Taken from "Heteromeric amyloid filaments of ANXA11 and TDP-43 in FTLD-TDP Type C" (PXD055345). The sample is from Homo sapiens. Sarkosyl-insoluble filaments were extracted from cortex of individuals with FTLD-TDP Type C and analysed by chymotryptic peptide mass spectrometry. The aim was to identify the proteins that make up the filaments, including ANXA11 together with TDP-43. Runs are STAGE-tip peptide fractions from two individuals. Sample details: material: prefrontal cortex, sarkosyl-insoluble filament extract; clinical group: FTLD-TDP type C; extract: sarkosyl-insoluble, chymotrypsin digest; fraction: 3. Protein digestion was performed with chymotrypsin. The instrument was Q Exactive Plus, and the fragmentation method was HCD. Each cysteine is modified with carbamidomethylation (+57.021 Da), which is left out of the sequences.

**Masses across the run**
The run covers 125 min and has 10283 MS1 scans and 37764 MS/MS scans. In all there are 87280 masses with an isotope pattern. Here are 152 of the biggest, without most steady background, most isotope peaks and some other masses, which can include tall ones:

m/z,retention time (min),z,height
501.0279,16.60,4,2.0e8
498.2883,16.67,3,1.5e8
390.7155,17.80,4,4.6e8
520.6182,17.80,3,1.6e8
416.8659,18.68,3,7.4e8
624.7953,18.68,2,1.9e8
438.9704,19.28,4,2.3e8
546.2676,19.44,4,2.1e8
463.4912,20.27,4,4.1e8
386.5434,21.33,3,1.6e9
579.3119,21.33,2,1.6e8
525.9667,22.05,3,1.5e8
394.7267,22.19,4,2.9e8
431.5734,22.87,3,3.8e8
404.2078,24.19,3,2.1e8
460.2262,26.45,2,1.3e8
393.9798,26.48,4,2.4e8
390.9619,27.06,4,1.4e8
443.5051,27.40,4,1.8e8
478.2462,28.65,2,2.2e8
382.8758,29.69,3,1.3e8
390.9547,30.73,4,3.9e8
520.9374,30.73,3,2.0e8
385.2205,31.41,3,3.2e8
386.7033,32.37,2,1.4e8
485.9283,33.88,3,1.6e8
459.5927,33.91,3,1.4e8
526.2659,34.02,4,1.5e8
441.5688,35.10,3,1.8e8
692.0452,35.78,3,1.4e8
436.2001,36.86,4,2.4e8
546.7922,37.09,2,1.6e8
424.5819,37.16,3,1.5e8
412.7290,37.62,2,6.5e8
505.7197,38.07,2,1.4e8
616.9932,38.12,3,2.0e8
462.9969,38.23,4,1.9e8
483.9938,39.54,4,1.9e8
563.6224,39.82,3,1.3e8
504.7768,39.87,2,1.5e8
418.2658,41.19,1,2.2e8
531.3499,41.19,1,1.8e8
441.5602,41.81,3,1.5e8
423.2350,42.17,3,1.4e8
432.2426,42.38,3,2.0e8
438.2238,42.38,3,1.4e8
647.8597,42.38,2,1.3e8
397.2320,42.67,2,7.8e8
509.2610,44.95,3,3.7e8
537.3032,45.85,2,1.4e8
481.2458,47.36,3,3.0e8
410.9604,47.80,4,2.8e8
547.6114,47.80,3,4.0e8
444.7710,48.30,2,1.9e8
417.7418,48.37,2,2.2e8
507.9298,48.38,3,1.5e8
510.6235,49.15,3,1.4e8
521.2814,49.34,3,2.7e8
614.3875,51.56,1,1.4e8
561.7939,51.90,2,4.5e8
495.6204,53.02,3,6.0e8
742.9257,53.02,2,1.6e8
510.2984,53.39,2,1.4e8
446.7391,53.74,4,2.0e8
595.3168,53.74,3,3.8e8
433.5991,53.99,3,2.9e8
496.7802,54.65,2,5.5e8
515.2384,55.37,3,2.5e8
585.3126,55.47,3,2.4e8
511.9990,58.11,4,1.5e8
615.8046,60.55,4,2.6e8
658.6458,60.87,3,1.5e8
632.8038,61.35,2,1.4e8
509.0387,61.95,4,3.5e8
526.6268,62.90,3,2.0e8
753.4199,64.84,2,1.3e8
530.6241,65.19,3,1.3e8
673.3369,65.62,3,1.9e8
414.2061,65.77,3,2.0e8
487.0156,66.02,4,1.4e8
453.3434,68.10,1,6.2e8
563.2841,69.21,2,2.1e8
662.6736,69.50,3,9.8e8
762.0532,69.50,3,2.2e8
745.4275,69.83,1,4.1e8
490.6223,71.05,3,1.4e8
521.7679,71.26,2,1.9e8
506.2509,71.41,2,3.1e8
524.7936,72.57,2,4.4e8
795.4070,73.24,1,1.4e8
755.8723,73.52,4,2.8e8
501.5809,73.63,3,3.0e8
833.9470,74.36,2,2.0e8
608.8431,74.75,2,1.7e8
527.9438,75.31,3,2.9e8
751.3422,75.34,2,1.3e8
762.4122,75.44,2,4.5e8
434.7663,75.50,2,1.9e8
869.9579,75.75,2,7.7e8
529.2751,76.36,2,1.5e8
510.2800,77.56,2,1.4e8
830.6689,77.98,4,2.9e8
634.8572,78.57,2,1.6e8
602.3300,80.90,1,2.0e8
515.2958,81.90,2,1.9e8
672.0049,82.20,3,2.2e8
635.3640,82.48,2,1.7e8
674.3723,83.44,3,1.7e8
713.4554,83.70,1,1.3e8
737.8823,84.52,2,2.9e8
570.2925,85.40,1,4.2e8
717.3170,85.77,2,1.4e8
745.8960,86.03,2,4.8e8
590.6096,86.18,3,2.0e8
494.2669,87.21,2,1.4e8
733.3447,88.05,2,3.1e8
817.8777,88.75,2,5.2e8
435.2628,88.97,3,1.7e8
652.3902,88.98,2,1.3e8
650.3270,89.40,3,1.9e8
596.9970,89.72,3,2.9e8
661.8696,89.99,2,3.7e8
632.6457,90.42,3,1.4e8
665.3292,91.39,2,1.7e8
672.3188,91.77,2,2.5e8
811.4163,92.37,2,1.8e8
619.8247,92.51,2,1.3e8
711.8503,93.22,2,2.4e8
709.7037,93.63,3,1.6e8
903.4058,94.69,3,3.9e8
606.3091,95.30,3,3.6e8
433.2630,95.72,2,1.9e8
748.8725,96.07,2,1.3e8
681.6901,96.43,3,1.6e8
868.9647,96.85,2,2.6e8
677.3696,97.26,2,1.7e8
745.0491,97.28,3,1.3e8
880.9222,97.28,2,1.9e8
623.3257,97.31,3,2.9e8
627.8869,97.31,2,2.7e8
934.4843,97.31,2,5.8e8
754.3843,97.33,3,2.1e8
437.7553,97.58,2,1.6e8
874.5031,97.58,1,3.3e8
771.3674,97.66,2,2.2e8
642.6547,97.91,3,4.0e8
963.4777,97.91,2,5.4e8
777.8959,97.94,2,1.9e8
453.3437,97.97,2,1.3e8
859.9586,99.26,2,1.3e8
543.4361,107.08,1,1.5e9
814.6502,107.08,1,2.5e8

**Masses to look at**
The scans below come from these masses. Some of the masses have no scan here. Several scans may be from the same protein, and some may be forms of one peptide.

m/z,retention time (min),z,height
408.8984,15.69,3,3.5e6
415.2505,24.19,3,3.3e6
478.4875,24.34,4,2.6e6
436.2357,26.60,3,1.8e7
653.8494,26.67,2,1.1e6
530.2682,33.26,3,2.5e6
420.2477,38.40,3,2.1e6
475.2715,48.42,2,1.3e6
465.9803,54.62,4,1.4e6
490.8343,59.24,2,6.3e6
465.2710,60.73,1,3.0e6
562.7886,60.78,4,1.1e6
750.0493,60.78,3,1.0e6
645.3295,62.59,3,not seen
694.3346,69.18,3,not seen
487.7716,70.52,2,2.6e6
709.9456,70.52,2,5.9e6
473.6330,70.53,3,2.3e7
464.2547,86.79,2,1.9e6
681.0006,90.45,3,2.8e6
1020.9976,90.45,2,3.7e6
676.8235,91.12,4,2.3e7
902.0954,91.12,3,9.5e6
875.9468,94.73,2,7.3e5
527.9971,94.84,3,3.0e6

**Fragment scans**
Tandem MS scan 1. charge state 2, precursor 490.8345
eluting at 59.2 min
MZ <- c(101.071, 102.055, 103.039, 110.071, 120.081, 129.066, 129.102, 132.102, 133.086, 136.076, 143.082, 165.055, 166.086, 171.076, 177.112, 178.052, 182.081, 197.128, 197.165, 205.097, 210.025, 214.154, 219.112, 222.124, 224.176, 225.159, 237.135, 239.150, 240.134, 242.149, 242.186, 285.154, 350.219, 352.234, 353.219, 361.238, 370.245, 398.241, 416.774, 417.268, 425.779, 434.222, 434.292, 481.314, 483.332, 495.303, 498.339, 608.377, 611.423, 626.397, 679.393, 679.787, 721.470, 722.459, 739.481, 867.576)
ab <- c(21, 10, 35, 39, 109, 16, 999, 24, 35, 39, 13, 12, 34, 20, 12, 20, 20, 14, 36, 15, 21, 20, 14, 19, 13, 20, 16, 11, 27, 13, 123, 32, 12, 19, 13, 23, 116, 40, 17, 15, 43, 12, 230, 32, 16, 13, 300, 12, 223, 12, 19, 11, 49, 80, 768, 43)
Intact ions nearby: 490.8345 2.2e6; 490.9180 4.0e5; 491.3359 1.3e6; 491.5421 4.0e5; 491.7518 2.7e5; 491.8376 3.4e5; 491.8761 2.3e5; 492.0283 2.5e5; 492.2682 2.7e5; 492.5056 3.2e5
Peak assignments:
y1 +L	132.102
y4 +PRI	498.339
y5 +I	611.423
y6 +Q	739.481
y7 +K	867.576
y7++	434.292
b2 +IK	242.186
b3 +Q	370.245
b4 +I	483.332
y4-NH3	481.314
y6-NH3	722.459
y7-NH3++	425.779
b2-H2O	224.176
b2-NH3	225.159
b3-H2O	352.234
b3-NH3	353.219
b7-NH3++	416.774
int QI-CO	214.154
int QI	242.149
int QIPR	495.303
imm. Q	101.071
Leading candidate: IKQIPRIL - secure

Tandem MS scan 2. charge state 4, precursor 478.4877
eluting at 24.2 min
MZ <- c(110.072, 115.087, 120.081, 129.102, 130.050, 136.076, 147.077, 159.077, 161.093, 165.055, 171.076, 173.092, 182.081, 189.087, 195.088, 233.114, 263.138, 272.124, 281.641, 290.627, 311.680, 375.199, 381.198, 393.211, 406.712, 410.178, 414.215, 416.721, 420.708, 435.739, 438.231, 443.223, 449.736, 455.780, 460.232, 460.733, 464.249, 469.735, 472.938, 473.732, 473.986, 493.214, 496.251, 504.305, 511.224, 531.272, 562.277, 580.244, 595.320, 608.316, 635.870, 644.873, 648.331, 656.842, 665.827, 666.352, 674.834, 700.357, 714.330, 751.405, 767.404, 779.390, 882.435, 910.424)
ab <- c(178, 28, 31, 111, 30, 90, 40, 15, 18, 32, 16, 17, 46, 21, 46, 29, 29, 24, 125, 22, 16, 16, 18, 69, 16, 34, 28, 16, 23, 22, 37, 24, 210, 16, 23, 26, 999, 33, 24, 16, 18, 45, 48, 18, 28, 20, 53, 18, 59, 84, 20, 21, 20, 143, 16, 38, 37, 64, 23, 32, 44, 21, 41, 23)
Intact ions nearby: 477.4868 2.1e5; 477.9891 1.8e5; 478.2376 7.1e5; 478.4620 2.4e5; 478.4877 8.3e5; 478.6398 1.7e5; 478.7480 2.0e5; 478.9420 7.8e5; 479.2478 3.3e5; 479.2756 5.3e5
Peak assignments:
y1 +Y	182.081
y4 +SRH	562.277
y4++	281.641
y10++	608.316
y11++ +P	656.842
y11+++	438.231
y12++ +S	700.357
y14++ +GT	779.390
b2 +HG	195.088
b5 +GTG	410.178
b6 +T	511.224
b14++	674.834
y11-NH3++	648.331
b6-H2O	493.214
b7-H2O	580.244
b7-H2O++	290.627
b14-H2O++	665.827
p-H2O++++	473.732
int SRH	381.198
imm. H	110.072
imm. Y	136.076
p-H2O++++ isotope	473.986
Leading candidate: HGGTGTSPPRLATDSRHY via the M+1 peak - secure

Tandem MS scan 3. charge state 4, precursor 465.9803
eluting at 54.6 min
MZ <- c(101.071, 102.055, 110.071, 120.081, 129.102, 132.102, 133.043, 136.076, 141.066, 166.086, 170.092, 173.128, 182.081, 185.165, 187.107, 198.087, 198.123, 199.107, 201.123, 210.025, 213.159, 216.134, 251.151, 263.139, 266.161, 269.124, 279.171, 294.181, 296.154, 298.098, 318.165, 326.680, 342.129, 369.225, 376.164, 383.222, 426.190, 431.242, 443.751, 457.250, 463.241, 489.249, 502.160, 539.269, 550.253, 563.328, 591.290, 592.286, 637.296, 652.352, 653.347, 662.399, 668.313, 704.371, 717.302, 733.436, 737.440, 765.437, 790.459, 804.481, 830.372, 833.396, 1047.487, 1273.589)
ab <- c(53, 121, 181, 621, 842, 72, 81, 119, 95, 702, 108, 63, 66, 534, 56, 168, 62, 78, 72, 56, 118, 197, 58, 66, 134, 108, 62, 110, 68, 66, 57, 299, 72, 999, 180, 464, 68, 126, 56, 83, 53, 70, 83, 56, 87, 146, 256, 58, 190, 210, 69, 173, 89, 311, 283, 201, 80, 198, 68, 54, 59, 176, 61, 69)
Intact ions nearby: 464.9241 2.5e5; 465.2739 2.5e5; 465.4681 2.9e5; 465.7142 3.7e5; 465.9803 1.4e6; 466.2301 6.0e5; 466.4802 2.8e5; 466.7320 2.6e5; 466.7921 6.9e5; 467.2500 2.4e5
Peak assignments:
y1 +F	166.086
y2 +K	294.181
y3 +H	431.242
y6 +ELC	833.396
y8 +DV	1047.487
y10 +PE	1273.589
y10++	637.296
y13+++ +SKC	550.253
b2 +VL	213.159
a2	185.165
int PED	342.129
int SKC	376.164
int CHK	426.190
int LSKC	489.249
int CPED	502.160
imm. E	102.055
imm. H	110.071
imm. F	120.081
imm. C(cam)	133.043
Leading candidate: VLSKCPEDVELCHKF - secure

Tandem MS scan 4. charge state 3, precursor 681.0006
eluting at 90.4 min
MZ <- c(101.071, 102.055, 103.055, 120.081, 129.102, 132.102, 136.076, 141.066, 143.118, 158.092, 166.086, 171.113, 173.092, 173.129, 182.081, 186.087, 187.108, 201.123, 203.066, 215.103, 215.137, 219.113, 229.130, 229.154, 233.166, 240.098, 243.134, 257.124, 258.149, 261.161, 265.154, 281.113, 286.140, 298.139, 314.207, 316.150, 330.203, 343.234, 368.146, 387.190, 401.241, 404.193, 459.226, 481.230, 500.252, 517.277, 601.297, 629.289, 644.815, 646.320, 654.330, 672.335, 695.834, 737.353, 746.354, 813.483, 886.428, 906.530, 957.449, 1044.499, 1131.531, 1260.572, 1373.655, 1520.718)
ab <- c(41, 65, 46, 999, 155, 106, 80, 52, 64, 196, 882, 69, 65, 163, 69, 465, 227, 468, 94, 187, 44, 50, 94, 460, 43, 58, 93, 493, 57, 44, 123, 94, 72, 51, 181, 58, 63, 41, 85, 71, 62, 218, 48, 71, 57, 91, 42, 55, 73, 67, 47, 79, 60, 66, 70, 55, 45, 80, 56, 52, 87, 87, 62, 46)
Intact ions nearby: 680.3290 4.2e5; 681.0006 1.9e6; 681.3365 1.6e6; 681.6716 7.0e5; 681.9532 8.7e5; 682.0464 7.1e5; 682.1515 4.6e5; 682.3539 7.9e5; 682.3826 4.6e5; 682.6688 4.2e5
Peak assignments:
y1 +F	166.086
y2 +V	265.154
b2 +NA	186.087
b3 +A	257.124
b4 +F	404.193
b5 +L	517.277
b6 +E	646.320
b13++	695.834
b14++ +T	746.354
b3-NH3	240.098
b5-NH3	500.252
b6-NH3	629.289
b11-NH3	1131.531
b14-H2O++	737.353
a2	158.092
a3	229.130
int AV-CO	143.118
int AV	171.113
int TA	173.092
int VD-CO	187.108
int VD	215.103
int LE-CO	215.137
int AF	219.113
int FL-CO	233.166
int LE	243.134
int FL	261.161
int AVD	286.140
int TAVD	387.190
imm. Q	101.071
imm. E	102.055
imm. F	120.081
Leading candidate: NAAFLESSAKENQTAVDVF - secure

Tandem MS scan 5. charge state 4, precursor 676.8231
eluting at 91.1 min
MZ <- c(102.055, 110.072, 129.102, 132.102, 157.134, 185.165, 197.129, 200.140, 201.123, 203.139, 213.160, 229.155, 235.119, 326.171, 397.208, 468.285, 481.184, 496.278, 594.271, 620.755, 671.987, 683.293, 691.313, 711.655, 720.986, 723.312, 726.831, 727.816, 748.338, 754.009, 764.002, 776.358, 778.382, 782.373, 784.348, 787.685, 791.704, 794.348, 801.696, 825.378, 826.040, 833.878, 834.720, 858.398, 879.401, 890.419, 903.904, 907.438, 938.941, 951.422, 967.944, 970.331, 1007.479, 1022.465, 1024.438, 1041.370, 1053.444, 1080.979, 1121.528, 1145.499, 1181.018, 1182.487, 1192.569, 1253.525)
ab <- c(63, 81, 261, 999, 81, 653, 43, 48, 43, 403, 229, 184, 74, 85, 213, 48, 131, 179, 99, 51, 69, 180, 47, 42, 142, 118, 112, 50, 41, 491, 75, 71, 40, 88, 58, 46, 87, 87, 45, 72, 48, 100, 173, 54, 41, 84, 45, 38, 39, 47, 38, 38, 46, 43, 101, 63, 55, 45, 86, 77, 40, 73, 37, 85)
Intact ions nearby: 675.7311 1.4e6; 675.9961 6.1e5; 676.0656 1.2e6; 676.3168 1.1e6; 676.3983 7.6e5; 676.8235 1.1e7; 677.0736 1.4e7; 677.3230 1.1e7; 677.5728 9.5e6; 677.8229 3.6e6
Peak assignments:
y1 +L	132.102
y2 +A	203.139
b2 +VL	213.160
b7	778.382
b9 +CD	1053.444
b10 +E	1182.487
b11 +A	1253.525
b12++ +K	691.313
b13++ +A	726.831
b14++ +V	776.358
b15++ +D	833.878
b16++ +I	890.419
b17++ +P	938.941
b18++ +H	1007.479
b18+++	671.987
b20+++ +MD	754.009
b21+++ +I	791.704
b22+++ +E	834.720
b23+++ +A	858.398
y8-H2O	907.438
a2	185.165
int AK	200.140
int PH	235.119
int DIP	326.171
int PHMD	481.184
int PHMDI	594.271
int PHMDIE	723.312
imm. E	102.055
imm. H	110.072
Leading candidate: VLGDQQHCDEAKAVDIPHMDIEAL - secure

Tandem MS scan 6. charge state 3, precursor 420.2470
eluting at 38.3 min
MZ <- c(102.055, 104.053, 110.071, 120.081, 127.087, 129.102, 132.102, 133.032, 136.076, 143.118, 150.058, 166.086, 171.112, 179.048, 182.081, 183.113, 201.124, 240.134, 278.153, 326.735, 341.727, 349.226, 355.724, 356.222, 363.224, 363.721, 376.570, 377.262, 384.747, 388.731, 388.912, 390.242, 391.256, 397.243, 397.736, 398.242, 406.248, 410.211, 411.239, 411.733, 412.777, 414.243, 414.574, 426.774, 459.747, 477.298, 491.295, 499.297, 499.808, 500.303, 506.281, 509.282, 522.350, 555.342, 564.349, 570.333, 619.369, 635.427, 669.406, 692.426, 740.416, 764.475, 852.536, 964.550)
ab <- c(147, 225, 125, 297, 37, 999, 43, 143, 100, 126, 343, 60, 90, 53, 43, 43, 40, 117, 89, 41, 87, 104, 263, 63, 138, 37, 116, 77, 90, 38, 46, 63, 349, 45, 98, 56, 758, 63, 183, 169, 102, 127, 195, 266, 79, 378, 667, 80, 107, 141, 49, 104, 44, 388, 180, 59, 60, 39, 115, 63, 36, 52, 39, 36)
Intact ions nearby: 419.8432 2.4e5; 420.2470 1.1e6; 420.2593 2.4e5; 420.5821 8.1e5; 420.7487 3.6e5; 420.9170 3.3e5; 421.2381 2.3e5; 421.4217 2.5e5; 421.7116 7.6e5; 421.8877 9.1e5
Peak assignments:
y1 +M	150.058
y2 +K	278.153
b5++	326.735
b6++ +E	391.256
b7 +A	852.536
b7++	426.774
b8++ +E	491.295
b9++ +K	555.342
b4-NH3	522.350
b6-NH3	764.475
b8-NH3	964.550
p-H2O+++	414.243
p-NH3+++	414.574
imm. E	102.055
imm. M	104.053
Leading candidate: RRIILEAEKM - secure

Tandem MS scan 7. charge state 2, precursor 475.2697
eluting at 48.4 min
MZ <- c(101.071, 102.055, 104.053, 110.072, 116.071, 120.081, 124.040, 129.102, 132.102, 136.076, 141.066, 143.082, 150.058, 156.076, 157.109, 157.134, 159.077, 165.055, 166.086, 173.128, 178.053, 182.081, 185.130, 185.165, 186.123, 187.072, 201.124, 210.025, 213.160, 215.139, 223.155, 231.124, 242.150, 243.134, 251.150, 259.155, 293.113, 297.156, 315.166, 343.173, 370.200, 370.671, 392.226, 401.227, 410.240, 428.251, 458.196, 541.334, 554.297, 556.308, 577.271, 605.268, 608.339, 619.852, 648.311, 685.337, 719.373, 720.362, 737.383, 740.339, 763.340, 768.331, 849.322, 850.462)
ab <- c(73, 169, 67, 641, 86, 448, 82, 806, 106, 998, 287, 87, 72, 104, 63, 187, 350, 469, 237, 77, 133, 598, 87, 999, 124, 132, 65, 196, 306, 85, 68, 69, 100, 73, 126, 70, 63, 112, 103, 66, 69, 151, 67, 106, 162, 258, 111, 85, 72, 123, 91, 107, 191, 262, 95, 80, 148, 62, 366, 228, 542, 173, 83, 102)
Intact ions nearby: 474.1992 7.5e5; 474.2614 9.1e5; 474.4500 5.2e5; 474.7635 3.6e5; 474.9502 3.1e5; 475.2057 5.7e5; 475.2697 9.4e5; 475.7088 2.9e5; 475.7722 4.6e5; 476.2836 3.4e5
Peak assignments:
y1 +Y	182.081
y5	608.339
y6 +E	737.383
y7 +L	850.462
b2 +VL	213.160
y2-NH3	293.113
y6-H2O	719.373
y6-NH3	720.362
a2	185.165
int EGK-H2O	297.156
int EGK	315.166
int LEGK	428.251
imm. Q	101.071
imm. E	102.055
imm. Y	136.076
Leading candidate: VLEGKIQY - secure

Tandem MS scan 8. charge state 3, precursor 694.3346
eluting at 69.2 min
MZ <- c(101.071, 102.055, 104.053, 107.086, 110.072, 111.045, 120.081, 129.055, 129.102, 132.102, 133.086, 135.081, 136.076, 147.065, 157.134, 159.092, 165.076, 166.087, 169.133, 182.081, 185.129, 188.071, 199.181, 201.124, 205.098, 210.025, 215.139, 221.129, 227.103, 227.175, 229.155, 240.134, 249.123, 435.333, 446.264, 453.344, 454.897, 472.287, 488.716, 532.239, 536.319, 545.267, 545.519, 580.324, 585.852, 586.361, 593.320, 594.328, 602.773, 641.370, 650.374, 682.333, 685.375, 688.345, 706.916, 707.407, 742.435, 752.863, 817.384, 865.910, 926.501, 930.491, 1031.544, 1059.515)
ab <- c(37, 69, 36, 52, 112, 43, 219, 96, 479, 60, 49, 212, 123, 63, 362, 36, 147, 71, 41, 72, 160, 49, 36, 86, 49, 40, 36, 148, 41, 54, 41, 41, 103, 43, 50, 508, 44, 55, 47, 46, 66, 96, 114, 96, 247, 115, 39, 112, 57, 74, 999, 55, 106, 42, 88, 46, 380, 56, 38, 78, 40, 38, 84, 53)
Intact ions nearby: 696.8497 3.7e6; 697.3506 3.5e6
Peak assignments:
y1 +Y	182.081
y13++	817.384
y14++ +P	865.910
b2 +TF	249.123
b13++	752.863
a2	221.129
imm. E	102.055
imm. H	110.072
imm. F	120.081
imm. Y	136.076
imm. W	159.092
Leading candidate: TFTPEWGADLRTEHEKY via the M+1 peak - favoured

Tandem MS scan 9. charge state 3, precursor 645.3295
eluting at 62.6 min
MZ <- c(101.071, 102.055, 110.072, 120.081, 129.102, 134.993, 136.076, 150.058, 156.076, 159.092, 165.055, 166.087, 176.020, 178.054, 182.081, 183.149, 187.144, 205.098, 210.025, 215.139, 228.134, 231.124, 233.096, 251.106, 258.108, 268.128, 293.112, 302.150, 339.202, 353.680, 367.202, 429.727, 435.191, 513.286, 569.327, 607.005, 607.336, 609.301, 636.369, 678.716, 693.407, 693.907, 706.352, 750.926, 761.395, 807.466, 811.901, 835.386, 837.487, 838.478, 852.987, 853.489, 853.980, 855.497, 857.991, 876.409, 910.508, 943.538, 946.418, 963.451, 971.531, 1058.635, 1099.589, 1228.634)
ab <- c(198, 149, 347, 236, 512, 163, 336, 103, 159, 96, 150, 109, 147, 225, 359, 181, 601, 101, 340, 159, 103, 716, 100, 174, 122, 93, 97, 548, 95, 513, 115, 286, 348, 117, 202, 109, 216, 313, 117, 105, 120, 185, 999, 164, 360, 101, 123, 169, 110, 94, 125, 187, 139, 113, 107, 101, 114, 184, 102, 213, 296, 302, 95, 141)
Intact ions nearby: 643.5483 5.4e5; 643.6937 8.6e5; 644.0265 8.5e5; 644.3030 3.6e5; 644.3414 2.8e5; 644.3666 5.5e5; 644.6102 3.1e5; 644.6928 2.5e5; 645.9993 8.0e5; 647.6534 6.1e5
Peak assignments:
y1 +Y	182.081
y5	609.301
y6 +P	706.352
y6++	353.680
y8 +QE	963.451
b3 +AGE	258.108
b7	761.395
b8++ +P	429.727
b9 +I	971.531
b10 +Q	1099.589
b11 +E	1228.634
y2-H2O	251.106
y8-NH3	946.418
a2	101.071
a9	943.538
int PIQ	339.202
imm. E	102.055
imm. F	120.081
imm. Y	136.076
Leading candidate: AGEVRTFPIQEPPSRSY - secure

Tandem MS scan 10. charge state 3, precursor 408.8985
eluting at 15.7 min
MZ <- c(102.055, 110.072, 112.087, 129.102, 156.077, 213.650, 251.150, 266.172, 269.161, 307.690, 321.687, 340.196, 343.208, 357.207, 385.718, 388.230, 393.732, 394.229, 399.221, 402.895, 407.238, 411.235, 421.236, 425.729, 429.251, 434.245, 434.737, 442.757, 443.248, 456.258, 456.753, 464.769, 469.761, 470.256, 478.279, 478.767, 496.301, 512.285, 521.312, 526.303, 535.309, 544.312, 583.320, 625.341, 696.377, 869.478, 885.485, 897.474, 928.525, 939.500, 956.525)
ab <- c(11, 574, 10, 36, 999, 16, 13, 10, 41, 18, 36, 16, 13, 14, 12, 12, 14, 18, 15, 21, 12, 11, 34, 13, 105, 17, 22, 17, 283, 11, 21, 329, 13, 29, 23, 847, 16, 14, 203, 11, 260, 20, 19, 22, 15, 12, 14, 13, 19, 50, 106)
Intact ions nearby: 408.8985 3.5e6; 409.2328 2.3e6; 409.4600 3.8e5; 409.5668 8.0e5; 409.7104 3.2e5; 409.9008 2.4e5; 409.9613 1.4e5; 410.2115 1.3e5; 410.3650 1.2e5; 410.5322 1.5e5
Peak assignments:
y1 +H	156.077
y2 +I	269.161
y3 +A	340.196
y4 +A	411.235
y5 +T	512.285
y6 +A	583.320
b3++ +RIR	213.650
b5++ +SE	321.687
b6++ +A	357.207
b8 +TA	885.485
b8++	443.248
b9 +A	956.525
b9++	478.767
b10++ +I	535.309
y2-H2O	251.150
b4-NH3	496.301
b5-NH3	625.341
b6-NH3	696.377
b8-H2O++	434.245
b8-NH3++	434.737
b9-NH3	939.500
b9-H2O++	469.761
b9-NH3++	470.256
b10-H2O++	526.303
p-H2O+++	402.895
imm. E	102.055
imm. H	110.072
imm. R-NH3	112.087
Leading candidate: RIRSEATAAIH - secure

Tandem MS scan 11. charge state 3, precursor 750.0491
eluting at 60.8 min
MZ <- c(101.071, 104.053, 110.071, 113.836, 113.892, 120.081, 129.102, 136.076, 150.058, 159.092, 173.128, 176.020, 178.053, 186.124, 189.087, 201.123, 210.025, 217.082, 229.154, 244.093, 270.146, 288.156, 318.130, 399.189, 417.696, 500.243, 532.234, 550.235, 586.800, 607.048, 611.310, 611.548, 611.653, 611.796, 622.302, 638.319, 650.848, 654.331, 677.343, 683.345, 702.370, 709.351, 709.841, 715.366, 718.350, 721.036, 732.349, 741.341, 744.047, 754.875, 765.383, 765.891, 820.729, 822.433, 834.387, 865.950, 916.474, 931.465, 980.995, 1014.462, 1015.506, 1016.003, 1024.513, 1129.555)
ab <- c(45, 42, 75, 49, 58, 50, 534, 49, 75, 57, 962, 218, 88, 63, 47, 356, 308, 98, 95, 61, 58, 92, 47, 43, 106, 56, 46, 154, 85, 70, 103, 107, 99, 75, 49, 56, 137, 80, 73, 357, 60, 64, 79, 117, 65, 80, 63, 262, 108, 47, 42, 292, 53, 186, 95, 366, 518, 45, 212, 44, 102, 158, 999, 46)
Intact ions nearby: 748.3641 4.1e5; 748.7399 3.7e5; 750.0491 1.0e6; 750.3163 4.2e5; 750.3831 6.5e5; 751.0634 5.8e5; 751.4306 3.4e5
Peak assignments:
y6	702.370
y11++	586.800
y12++ +K	650.848
y13++ +E	715.366
y14++ +T	765.891
y15++ +L	822.433
y16++ +S	865.950
y17++ +T	916.474
y18++ +E	980.995
y18+++	654.331
y19++ +S	1024.513
y19+++	683.345
y20+++ +L	721.036
b2 +SL	201.123
b3 +S	288.156
y19-H2O++	1015.506
y19-NH3++	1016.003
b3-H2O	270.146
b4-H2O	399.189
b15-NH3++	765.383
a2	173.128
p-H2O+++	744.047
int KG	186.124
int TS	189.087
int SE	217.082
int GEG	244.093
int SET	318.130
imm. W	159.092
Leading candidate: SLSETSLTEKGRAGEGLGRNW - secure

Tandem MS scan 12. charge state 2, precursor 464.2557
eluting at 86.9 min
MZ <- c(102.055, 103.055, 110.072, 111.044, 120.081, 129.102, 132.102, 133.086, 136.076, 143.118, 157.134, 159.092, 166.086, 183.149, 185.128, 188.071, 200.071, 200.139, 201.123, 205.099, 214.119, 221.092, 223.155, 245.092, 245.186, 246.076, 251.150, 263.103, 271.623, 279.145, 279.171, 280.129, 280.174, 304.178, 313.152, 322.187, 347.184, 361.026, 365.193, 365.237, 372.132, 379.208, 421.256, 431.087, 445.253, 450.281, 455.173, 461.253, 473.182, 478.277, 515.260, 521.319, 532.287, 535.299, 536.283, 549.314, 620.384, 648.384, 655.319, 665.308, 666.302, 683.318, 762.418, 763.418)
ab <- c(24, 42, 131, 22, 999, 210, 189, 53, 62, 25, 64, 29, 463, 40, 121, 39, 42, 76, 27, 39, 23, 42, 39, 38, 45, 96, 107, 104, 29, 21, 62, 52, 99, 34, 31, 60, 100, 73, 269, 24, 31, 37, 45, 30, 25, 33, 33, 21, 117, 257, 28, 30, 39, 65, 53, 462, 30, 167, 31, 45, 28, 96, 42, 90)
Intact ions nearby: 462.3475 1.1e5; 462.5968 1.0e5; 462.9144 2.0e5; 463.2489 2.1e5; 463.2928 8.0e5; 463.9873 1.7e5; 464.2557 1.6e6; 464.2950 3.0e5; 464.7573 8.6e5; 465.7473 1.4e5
Peak assignments:
y1 +F	166.086
y2 +N	280.129
b3 +NIH	365.193
b4 +L	478.277
b5 +A	549.314
b6 +V	648.384
b7 +N	762.418
y2-NH3	263.103
b3-H2O	347.184
b4-NH3	461.253
b5-NH3	532.287
a2	200.139
a4	450.281
a5	521.319
a6	620.384
int LA-CO	157.134
int LA	185.128
int VN	214.119
int IH-CO	223.155
int IH	251.150
int HLA	322.187
int HLAV	421.256
imm. H	110.072
imm. F	120.081
Leading candidate: NIHLAVNF - secure

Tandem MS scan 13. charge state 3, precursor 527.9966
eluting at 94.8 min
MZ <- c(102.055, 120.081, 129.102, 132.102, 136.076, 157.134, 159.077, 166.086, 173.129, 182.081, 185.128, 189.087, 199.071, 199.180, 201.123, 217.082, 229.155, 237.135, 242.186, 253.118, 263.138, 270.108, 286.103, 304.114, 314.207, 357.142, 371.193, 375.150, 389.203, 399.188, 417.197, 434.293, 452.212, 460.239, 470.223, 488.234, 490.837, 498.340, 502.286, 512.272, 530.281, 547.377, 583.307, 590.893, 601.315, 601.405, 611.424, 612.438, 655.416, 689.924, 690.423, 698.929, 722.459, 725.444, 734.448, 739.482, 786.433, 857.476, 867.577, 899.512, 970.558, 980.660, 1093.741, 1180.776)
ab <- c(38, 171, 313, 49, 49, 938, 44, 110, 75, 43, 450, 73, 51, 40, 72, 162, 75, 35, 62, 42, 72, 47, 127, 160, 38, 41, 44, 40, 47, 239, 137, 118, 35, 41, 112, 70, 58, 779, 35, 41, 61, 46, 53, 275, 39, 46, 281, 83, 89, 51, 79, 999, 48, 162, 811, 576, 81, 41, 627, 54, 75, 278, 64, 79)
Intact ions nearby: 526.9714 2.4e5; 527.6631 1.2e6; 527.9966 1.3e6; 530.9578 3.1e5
Peak assignments:
y1 +L	132.102
y4 +PRI	498.340
y5 +I	611.424
y6 +Q	739.482
y7 +K	867.577
y7++	434.293
y8 +I	980.660
y8++	490.837
y9 +L	1093.741
y9++	547.377
y10 +S	1180.776
y10++	590.893
y11++ +E	655.416
y12++ +S	698.929
y13++ +A	734.448
b2 +LA	185.128
b5 +SES	488.234
b6 +L	601.315
b9 +IKQ	970.558
b13++	725.444
y6-NH3	722.459
y12-H2O++	689.924
y12-NH3++	690.423
b5-H2O	470.223
b6-H2O	583.307
a2	157.134
a5	460.239
int AS	159.077
int SL-CO	173.129
int SE-CO	189.087
int SE-H2O	199.071
int SL	201.123
int SE	217.082
int IK	242.186
int SES-H2O	286.103
int SES	304.114
int SLI	314.207
int ASES	375.150
int SESL	417.197
imm. E	102.055
Leading candidate: LASESLIKQIPRIL via the M+1 peak - secure

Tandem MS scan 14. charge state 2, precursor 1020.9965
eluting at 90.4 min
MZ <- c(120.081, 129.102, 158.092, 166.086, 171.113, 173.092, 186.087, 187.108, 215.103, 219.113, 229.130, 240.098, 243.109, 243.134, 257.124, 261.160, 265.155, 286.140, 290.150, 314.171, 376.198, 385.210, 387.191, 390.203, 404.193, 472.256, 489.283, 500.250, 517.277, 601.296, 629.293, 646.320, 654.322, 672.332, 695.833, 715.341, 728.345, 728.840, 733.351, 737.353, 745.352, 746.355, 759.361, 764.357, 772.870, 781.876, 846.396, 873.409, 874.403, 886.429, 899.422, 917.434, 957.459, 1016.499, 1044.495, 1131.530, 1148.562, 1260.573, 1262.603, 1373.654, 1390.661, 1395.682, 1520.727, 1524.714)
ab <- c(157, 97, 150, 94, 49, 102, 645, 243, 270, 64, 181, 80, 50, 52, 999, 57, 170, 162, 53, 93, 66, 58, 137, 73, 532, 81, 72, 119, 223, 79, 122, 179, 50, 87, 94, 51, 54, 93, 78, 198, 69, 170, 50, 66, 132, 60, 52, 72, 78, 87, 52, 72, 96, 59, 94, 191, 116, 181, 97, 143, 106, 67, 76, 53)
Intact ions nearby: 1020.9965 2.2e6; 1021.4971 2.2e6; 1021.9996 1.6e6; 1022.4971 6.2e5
Same neutral mass as scan 4, at another charge and at about the same time. Recurring here: that scan's b3, b4, b5, b6, b13++, b14++, y1 and y2.
Peak assignments:
y1 +F	166.086
y2 +V	265.155
y13	1395.682
y14 +E	1524.714
b2 +NA	186.087
b3 +A	257.124
b4 +F	404.193
b5 +L	517.277
b6 +E	646.320
b7 +S	733.351
b11	1148.562
b12 +N	1262.603
b13 +Q	1390.661
b13++	695.833
b14++ +T	746.355
b15++ +A	781.876
b3-NH3	240.098
b5-NH3	500.250
b6-NH3	629.293
b7-H2O	715.341
b9-H2O	873.409
b11-NH3	1131.530
b14-H2O++	737.353
b15-H2O++	772.870
a2	158.092
a3	229.130
a4	376.198
a5	489.283
int AV	171.113
int TA	173.092
int VD-CO	187.108
int VD	215.103
int AF	219.113
int NQ	243.109
int LE	243.134
int FL	261.160
int AVD	286.140
int AAF	290.150
int VDV	314.171
int AVDV	385.210
int FLE	390.203
imm. F	120.081
Leading candidate: NAAFLESSAKENQTAVDVF - secure

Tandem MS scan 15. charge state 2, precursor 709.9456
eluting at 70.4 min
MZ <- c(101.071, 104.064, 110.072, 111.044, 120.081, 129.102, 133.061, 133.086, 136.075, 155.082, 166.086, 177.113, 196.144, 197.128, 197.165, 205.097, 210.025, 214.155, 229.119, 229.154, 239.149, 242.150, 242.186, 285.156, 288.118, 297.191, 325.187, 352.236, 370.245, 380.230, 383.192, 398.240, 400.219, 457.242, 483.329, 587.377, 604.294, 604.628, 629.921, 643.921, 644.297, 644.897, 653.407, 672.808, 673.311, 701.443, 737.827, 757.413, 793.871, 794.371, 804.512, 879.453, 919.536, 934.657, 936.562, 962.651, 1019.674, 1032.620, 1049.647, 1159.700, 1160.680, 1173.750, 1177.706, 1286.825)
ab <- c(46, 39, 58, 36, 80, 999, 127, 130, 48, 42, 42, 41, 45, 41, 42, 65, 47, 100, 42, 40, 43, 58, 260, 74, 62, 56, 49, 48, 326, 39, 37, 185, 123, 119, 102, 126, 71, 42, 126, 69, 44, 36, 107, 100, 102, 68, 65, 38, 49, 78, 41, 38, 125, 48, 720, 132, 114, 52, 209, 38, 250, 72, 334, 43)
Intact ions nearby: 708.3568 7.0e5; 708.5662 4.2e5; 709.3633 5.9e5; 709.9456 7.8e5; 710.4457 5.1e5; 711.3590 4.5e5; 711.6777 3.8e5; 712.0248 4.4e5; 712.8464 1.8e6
Compared with scan 1, this peptide measures about 438.22 Da heavier. The peaks in common include scan 1's b2, b3 and b4. Shifted by that mass, divided by the ion's charge: that scan's y4 to 936.562 (y9 here), y5 to 1049.647 (y10 here), y6 to 1177.706 (y11 here), y7++ to 653.407 (y12++ here).
Peak assignments:
y1 +N	133.061
y4 +PGL	400.219
y5 +G	457.242
y9	936.562
y10 +I	1049.647
y11 +Q	1177.706
y12++ +K	653.407
b2 +IK	242.186
b3 +Q	370.245
b4 +I	483.329
b8	962.651
b9 +G	1019.674
b11 +PG	1173.750
b11++	587.377
b12 +L	1286.825
b12++	643.921
y2-NH3	229.119
y3-H2O	285.156
y4-NH3	383.192
y9-NH3	919.536
y10-NH3	1032.620
y11-NH3	1160.680
y12-NH3++	644.897
b3-H2O	352.236
a8	934.657
int GP	155.082
int QI-CO	214.155
int QI	242.150
int LGPG	325.187
imm. Q	101.071
Leading candidate: IKQIPRILGPGLN - secure

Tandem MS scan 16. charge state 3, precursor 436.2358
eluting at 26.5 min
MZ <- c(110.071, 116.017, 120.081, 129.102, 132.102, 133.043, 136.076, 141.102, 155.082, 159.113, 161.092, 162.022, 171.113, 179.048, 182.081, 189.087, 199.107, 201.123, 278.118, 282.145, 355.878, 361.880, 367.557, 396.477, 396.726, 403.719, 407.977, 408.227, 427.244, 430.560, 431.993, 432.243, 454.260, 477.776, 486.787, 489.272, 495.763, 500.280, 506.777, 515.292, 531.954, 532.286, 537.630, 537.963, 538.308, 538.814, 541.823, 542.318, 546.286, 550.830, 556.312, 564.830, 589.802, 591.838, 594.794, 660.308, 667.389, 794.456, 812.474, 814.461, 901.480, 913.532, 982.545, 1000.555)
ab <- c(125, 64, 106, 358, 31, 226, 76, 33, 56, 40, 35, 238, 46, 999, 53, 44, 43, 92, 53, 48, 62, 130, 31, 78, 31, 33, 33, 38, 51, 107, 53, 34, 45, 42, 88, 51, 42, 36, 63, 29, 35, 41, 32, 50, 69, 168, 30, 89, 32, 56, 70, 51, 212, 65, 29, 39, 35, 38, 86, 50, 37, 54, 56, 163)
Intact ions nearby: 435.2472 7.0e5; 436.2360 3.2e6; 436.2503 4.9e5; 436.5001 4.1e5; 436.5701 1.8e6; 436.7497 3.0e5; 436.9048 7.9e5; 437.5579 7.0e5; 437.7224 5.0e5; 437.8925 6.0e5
Peak assignments:
y1 +C	179.048
y2 +V	278.118
y8++	495.763
y9++ +T	546.286
y10++ +S	589.802
b6	667.389
b9++ +KFS	515.292
b10++ +V	564.830
b2-NH3	199.107
b9-NH3++	506.777
b10-NH3++	556.312
p-NH3+++	430.560
imm. F	120.081
imm. C(cam)	133.043
Leading candidate: KSTPRPKFSVC - secure

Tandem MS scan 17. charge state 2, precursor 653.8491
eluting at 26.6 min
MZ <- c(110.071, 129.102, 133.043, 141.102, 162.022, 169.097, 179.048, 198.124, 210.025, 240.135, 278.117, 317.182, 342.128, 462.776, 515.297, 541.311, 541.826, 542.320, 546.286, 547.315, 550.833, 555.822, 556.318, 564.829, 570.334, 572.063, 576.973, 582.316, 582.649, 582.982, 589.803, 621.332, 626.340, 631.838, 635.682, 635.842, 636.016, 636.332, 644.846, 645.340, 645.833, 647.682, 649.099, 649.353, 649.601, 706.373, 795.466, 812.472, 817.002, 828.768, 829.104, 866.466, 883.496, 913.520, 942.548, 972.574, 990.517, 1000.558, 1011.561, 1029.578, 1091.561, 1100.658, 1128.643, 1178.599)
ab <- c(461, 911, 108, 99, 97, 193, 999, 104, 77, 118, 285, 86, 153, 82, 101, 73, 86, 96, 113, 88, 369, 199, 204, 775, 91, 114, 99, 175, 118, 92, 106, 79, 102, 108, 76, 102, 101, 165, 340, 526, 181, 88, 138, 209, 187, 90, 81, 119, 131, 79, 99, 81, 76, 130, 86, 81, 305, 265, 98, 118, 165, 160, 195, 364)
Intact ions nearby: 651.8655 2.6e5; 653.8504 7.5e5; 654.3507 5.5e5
The same neutral mass as scan 16, at another charge and at about the same time. Shared peaks include that scan's b9++, b10++, y1, y2, y9++ and y10++.
Peak assignments:
y1 +C	179.048
y2 +V	278.117
y8	990.517
y9 +T	1091.561
y9++	546.286
y10 +S	1178.599
y10++	589.803
b3 +KST	317.182
b5 +PR	570.334
b8 +PKF	942.548
b9 +S	1029.578
b9++	515.297
b10 +V	1128.643
b10++	564.829
b2-H2O	198.124
b8-H2O++	462.776
b9-H2O	1011.561
b10-H2O++	555.822
b10-NH3++	556.318
a10	1100.658
p-H2O++	644.846
p-NH3++	645.340
imm. C(cam)	133.043
Leading candidate: KSTPRPKFSVC - secure

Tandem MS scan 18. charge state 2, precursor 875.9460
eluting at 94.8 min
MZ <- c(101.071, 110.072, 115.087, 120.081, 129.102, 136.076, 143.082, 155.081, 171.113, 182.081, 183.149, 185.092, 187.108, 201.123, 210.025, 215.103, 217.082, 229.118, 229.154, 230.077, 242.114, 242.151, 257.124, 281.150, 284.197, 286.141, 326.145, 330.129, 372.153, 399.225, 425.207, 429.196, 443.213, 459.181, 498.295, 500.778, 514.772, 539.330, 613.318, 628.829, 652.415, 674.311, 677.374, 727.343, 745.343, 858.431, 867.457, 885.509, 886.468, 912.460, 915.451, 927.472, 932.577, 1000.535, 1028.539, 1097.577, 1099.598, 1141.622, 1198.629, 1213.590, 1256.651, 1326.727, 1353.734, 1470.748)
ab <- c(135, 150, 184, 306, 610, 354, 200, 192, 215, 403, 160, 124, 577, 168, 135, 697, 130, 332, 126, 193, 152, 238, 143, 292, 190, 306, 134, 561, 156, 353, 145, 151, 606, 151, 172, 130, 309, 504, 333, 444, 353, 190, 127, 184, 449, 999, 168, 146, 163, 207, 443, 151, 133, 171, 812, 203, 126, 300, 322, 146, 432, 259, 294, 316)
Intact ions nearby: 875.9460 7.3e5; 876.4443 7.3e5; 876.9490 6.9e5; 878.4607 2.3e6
Peak assignments:
y1 +Y	182.081
y2 +V	281.150
b2 +AA	143.082
b3 +N	257.124
b4 +D	372.153
b5 +S	459.181
b7 +SK	674.311
b8 +A	745.343
b9 +I	858.431
b10 +G	915.451
b11 +L	1028.539
b11++	514.772
b12 +L	1141.622
b13 +D	1256.651
b13++	628.829
b15 +VD	1470.748
b8-H2O	727.343
a2	115.087
int AIG	242.151
int IGL	284.197
int DVD	330.129
int GLLD	399.225
int DVDV	429.196
int LDVD	443.213
imm. Y	136.076
Leading candidate: AANDSSKAIGLLDVDVY - secure

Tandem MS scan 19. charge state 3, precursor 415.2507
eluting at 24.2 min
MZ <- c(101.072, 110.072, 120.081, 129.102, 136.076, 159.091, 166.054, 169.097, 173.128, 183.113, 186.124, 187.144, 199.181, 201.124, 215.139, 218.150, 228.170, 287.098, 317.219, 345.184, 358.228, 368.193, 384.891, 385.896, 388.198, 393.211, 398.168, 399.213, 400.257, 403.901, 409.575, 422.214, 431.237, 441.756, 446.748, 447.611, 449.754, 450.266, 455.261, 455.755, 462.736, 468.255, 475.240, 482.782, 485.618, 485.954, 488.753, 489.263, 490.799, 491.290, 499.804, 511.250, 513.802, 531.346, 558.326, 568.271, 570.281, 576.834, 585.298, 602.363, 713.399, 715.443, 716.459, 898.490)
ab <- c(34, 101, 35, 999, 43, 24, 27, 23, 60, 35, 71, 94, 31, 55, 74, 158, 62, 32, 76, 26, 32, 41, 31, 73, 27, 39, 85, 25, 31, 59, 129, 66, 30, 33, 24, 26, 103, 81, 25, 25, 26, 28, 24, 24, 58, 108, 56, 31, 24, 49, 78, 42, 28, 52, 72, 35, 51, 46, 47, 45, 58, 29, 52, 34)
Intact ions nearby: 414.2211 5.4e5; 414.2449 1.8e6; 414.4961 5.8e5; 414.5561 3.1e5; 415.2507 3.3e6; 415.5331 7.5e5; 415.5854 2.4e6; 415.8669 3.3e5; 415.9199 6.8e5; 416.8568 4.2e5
Peak assignments:
y2 +KA	218.150
y3 +V	317.219
y5 +TI	531.346
y7 +GK	716.459
y11++	558.326
b2 +KG	186.124
b6	585.298
b7 +K	713.399
b10++ +TIV	513.802
y2-NH3	201.124
b2-NH3	169.097
b4-NH3	398.168
b5-NH3	511.250
b6-NH3	568.271
b8-NH3++	399.213
b9-H2O++	455.261
b9-NH3++	455.755
p-NH3+++	409.575
int GDN	287.098
int LGKT	400.257
Leading candidate: KGDNLGKTIVKA - secure

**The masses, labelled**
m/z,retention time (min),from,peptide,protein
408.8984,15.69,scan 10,RIRSEATAAIH,NARS2
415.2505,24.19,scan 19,KGDNLGKTIVKA,PTGR1
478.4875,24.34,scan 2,HGGTGTSPPRLATDSRHY via the M+1 peak,AJM1
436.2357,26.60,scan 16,KSTPRPKFSVC,RPL10A
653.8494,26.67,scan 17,KSTPRPKFSVC,RPL10A
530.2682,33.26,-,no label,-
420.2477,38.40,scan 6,RRIILEAEKM,RHEB
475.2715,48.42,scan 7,VLEGKIQY,PTGR1
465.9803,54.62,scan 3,VLSKCPEDVELCHKF,NARS2
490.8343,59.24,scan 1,IKQIPRIL,RPL10A
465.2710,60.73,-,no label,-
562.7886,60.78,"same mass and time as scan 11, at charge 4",SLSETSLTEKGRAGEGLGRNW,AJM1
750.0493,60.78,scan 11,SLSETSLTEKGRAGEGLGRNW,AJM1
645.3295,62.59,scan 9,AGEVRTFPIQEPPSRSY,AJM1
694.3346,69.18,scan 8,TFTPEWGADLRTEHEKY via the M+1 peak (uncertain),"NARS2, if the peptide is right"
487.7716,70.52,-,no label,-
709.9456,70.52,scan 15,IKQIPRILGPGLN,RPL10A
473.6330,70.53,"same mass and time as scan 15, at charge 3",IKQIPRILGPGLN,RPL10A
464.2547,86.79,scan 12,NIHLAVNF,RPL10A
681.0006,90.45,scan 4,NAAFLESSAKENQTAVDVF,RHEB
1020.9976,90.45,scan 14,NAAFLESSAKENQTAVDVF,RHEB
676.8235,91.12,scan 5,VLGDQQHCDEAKAVDIPHMDIEAL,RPL10A
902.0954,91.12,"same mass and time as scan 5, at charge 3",VLGDQQHCDEAKAVDIPHMDIEAL,RPL10A
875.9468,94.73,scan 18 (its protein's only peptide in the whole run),AANDSSKAIGLLDVDVY,NUBPL (rests on one peptide)
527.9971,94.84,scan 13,LASESLIKQIPRIL via the M+1 peak,RPL10A

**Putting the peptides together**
- Scans 1, 5, 12, 13, 15, 16 and 17: 6 peptides of Large ribosomal subunit protein uL1 (RPL10A, P62906). These scans cover residues 56-90, 111-129 and 182-189 of its 217 residues.
- Scans 2, 9 and 11: 3 peptides of Apical junction component 1 homolog (AJM1, C9J069). These scans cover residues 328-344, 428-445 and 507-527 of its 976 residues.
- Scans 3 and 10: 2 peptides of Asparaginyl-tRNA synthetase (NARS2, Q96I59). These scans cover residues 157-167 and 287-301 of its 477 residues. Scan 8 may belong here too.
- Scans 4, 6 and 14: 2 peptides of GTP-binding protein Rheb (RHEB, Q15382). These scans cover residues 142-170 of its 184 residues.
- Scans 7 and 19: 2 peptides of Prostaglandin reductase 1 (PTGR1, Q14914). These scans cover residues 291-298 and 318-329 of its 329 residues.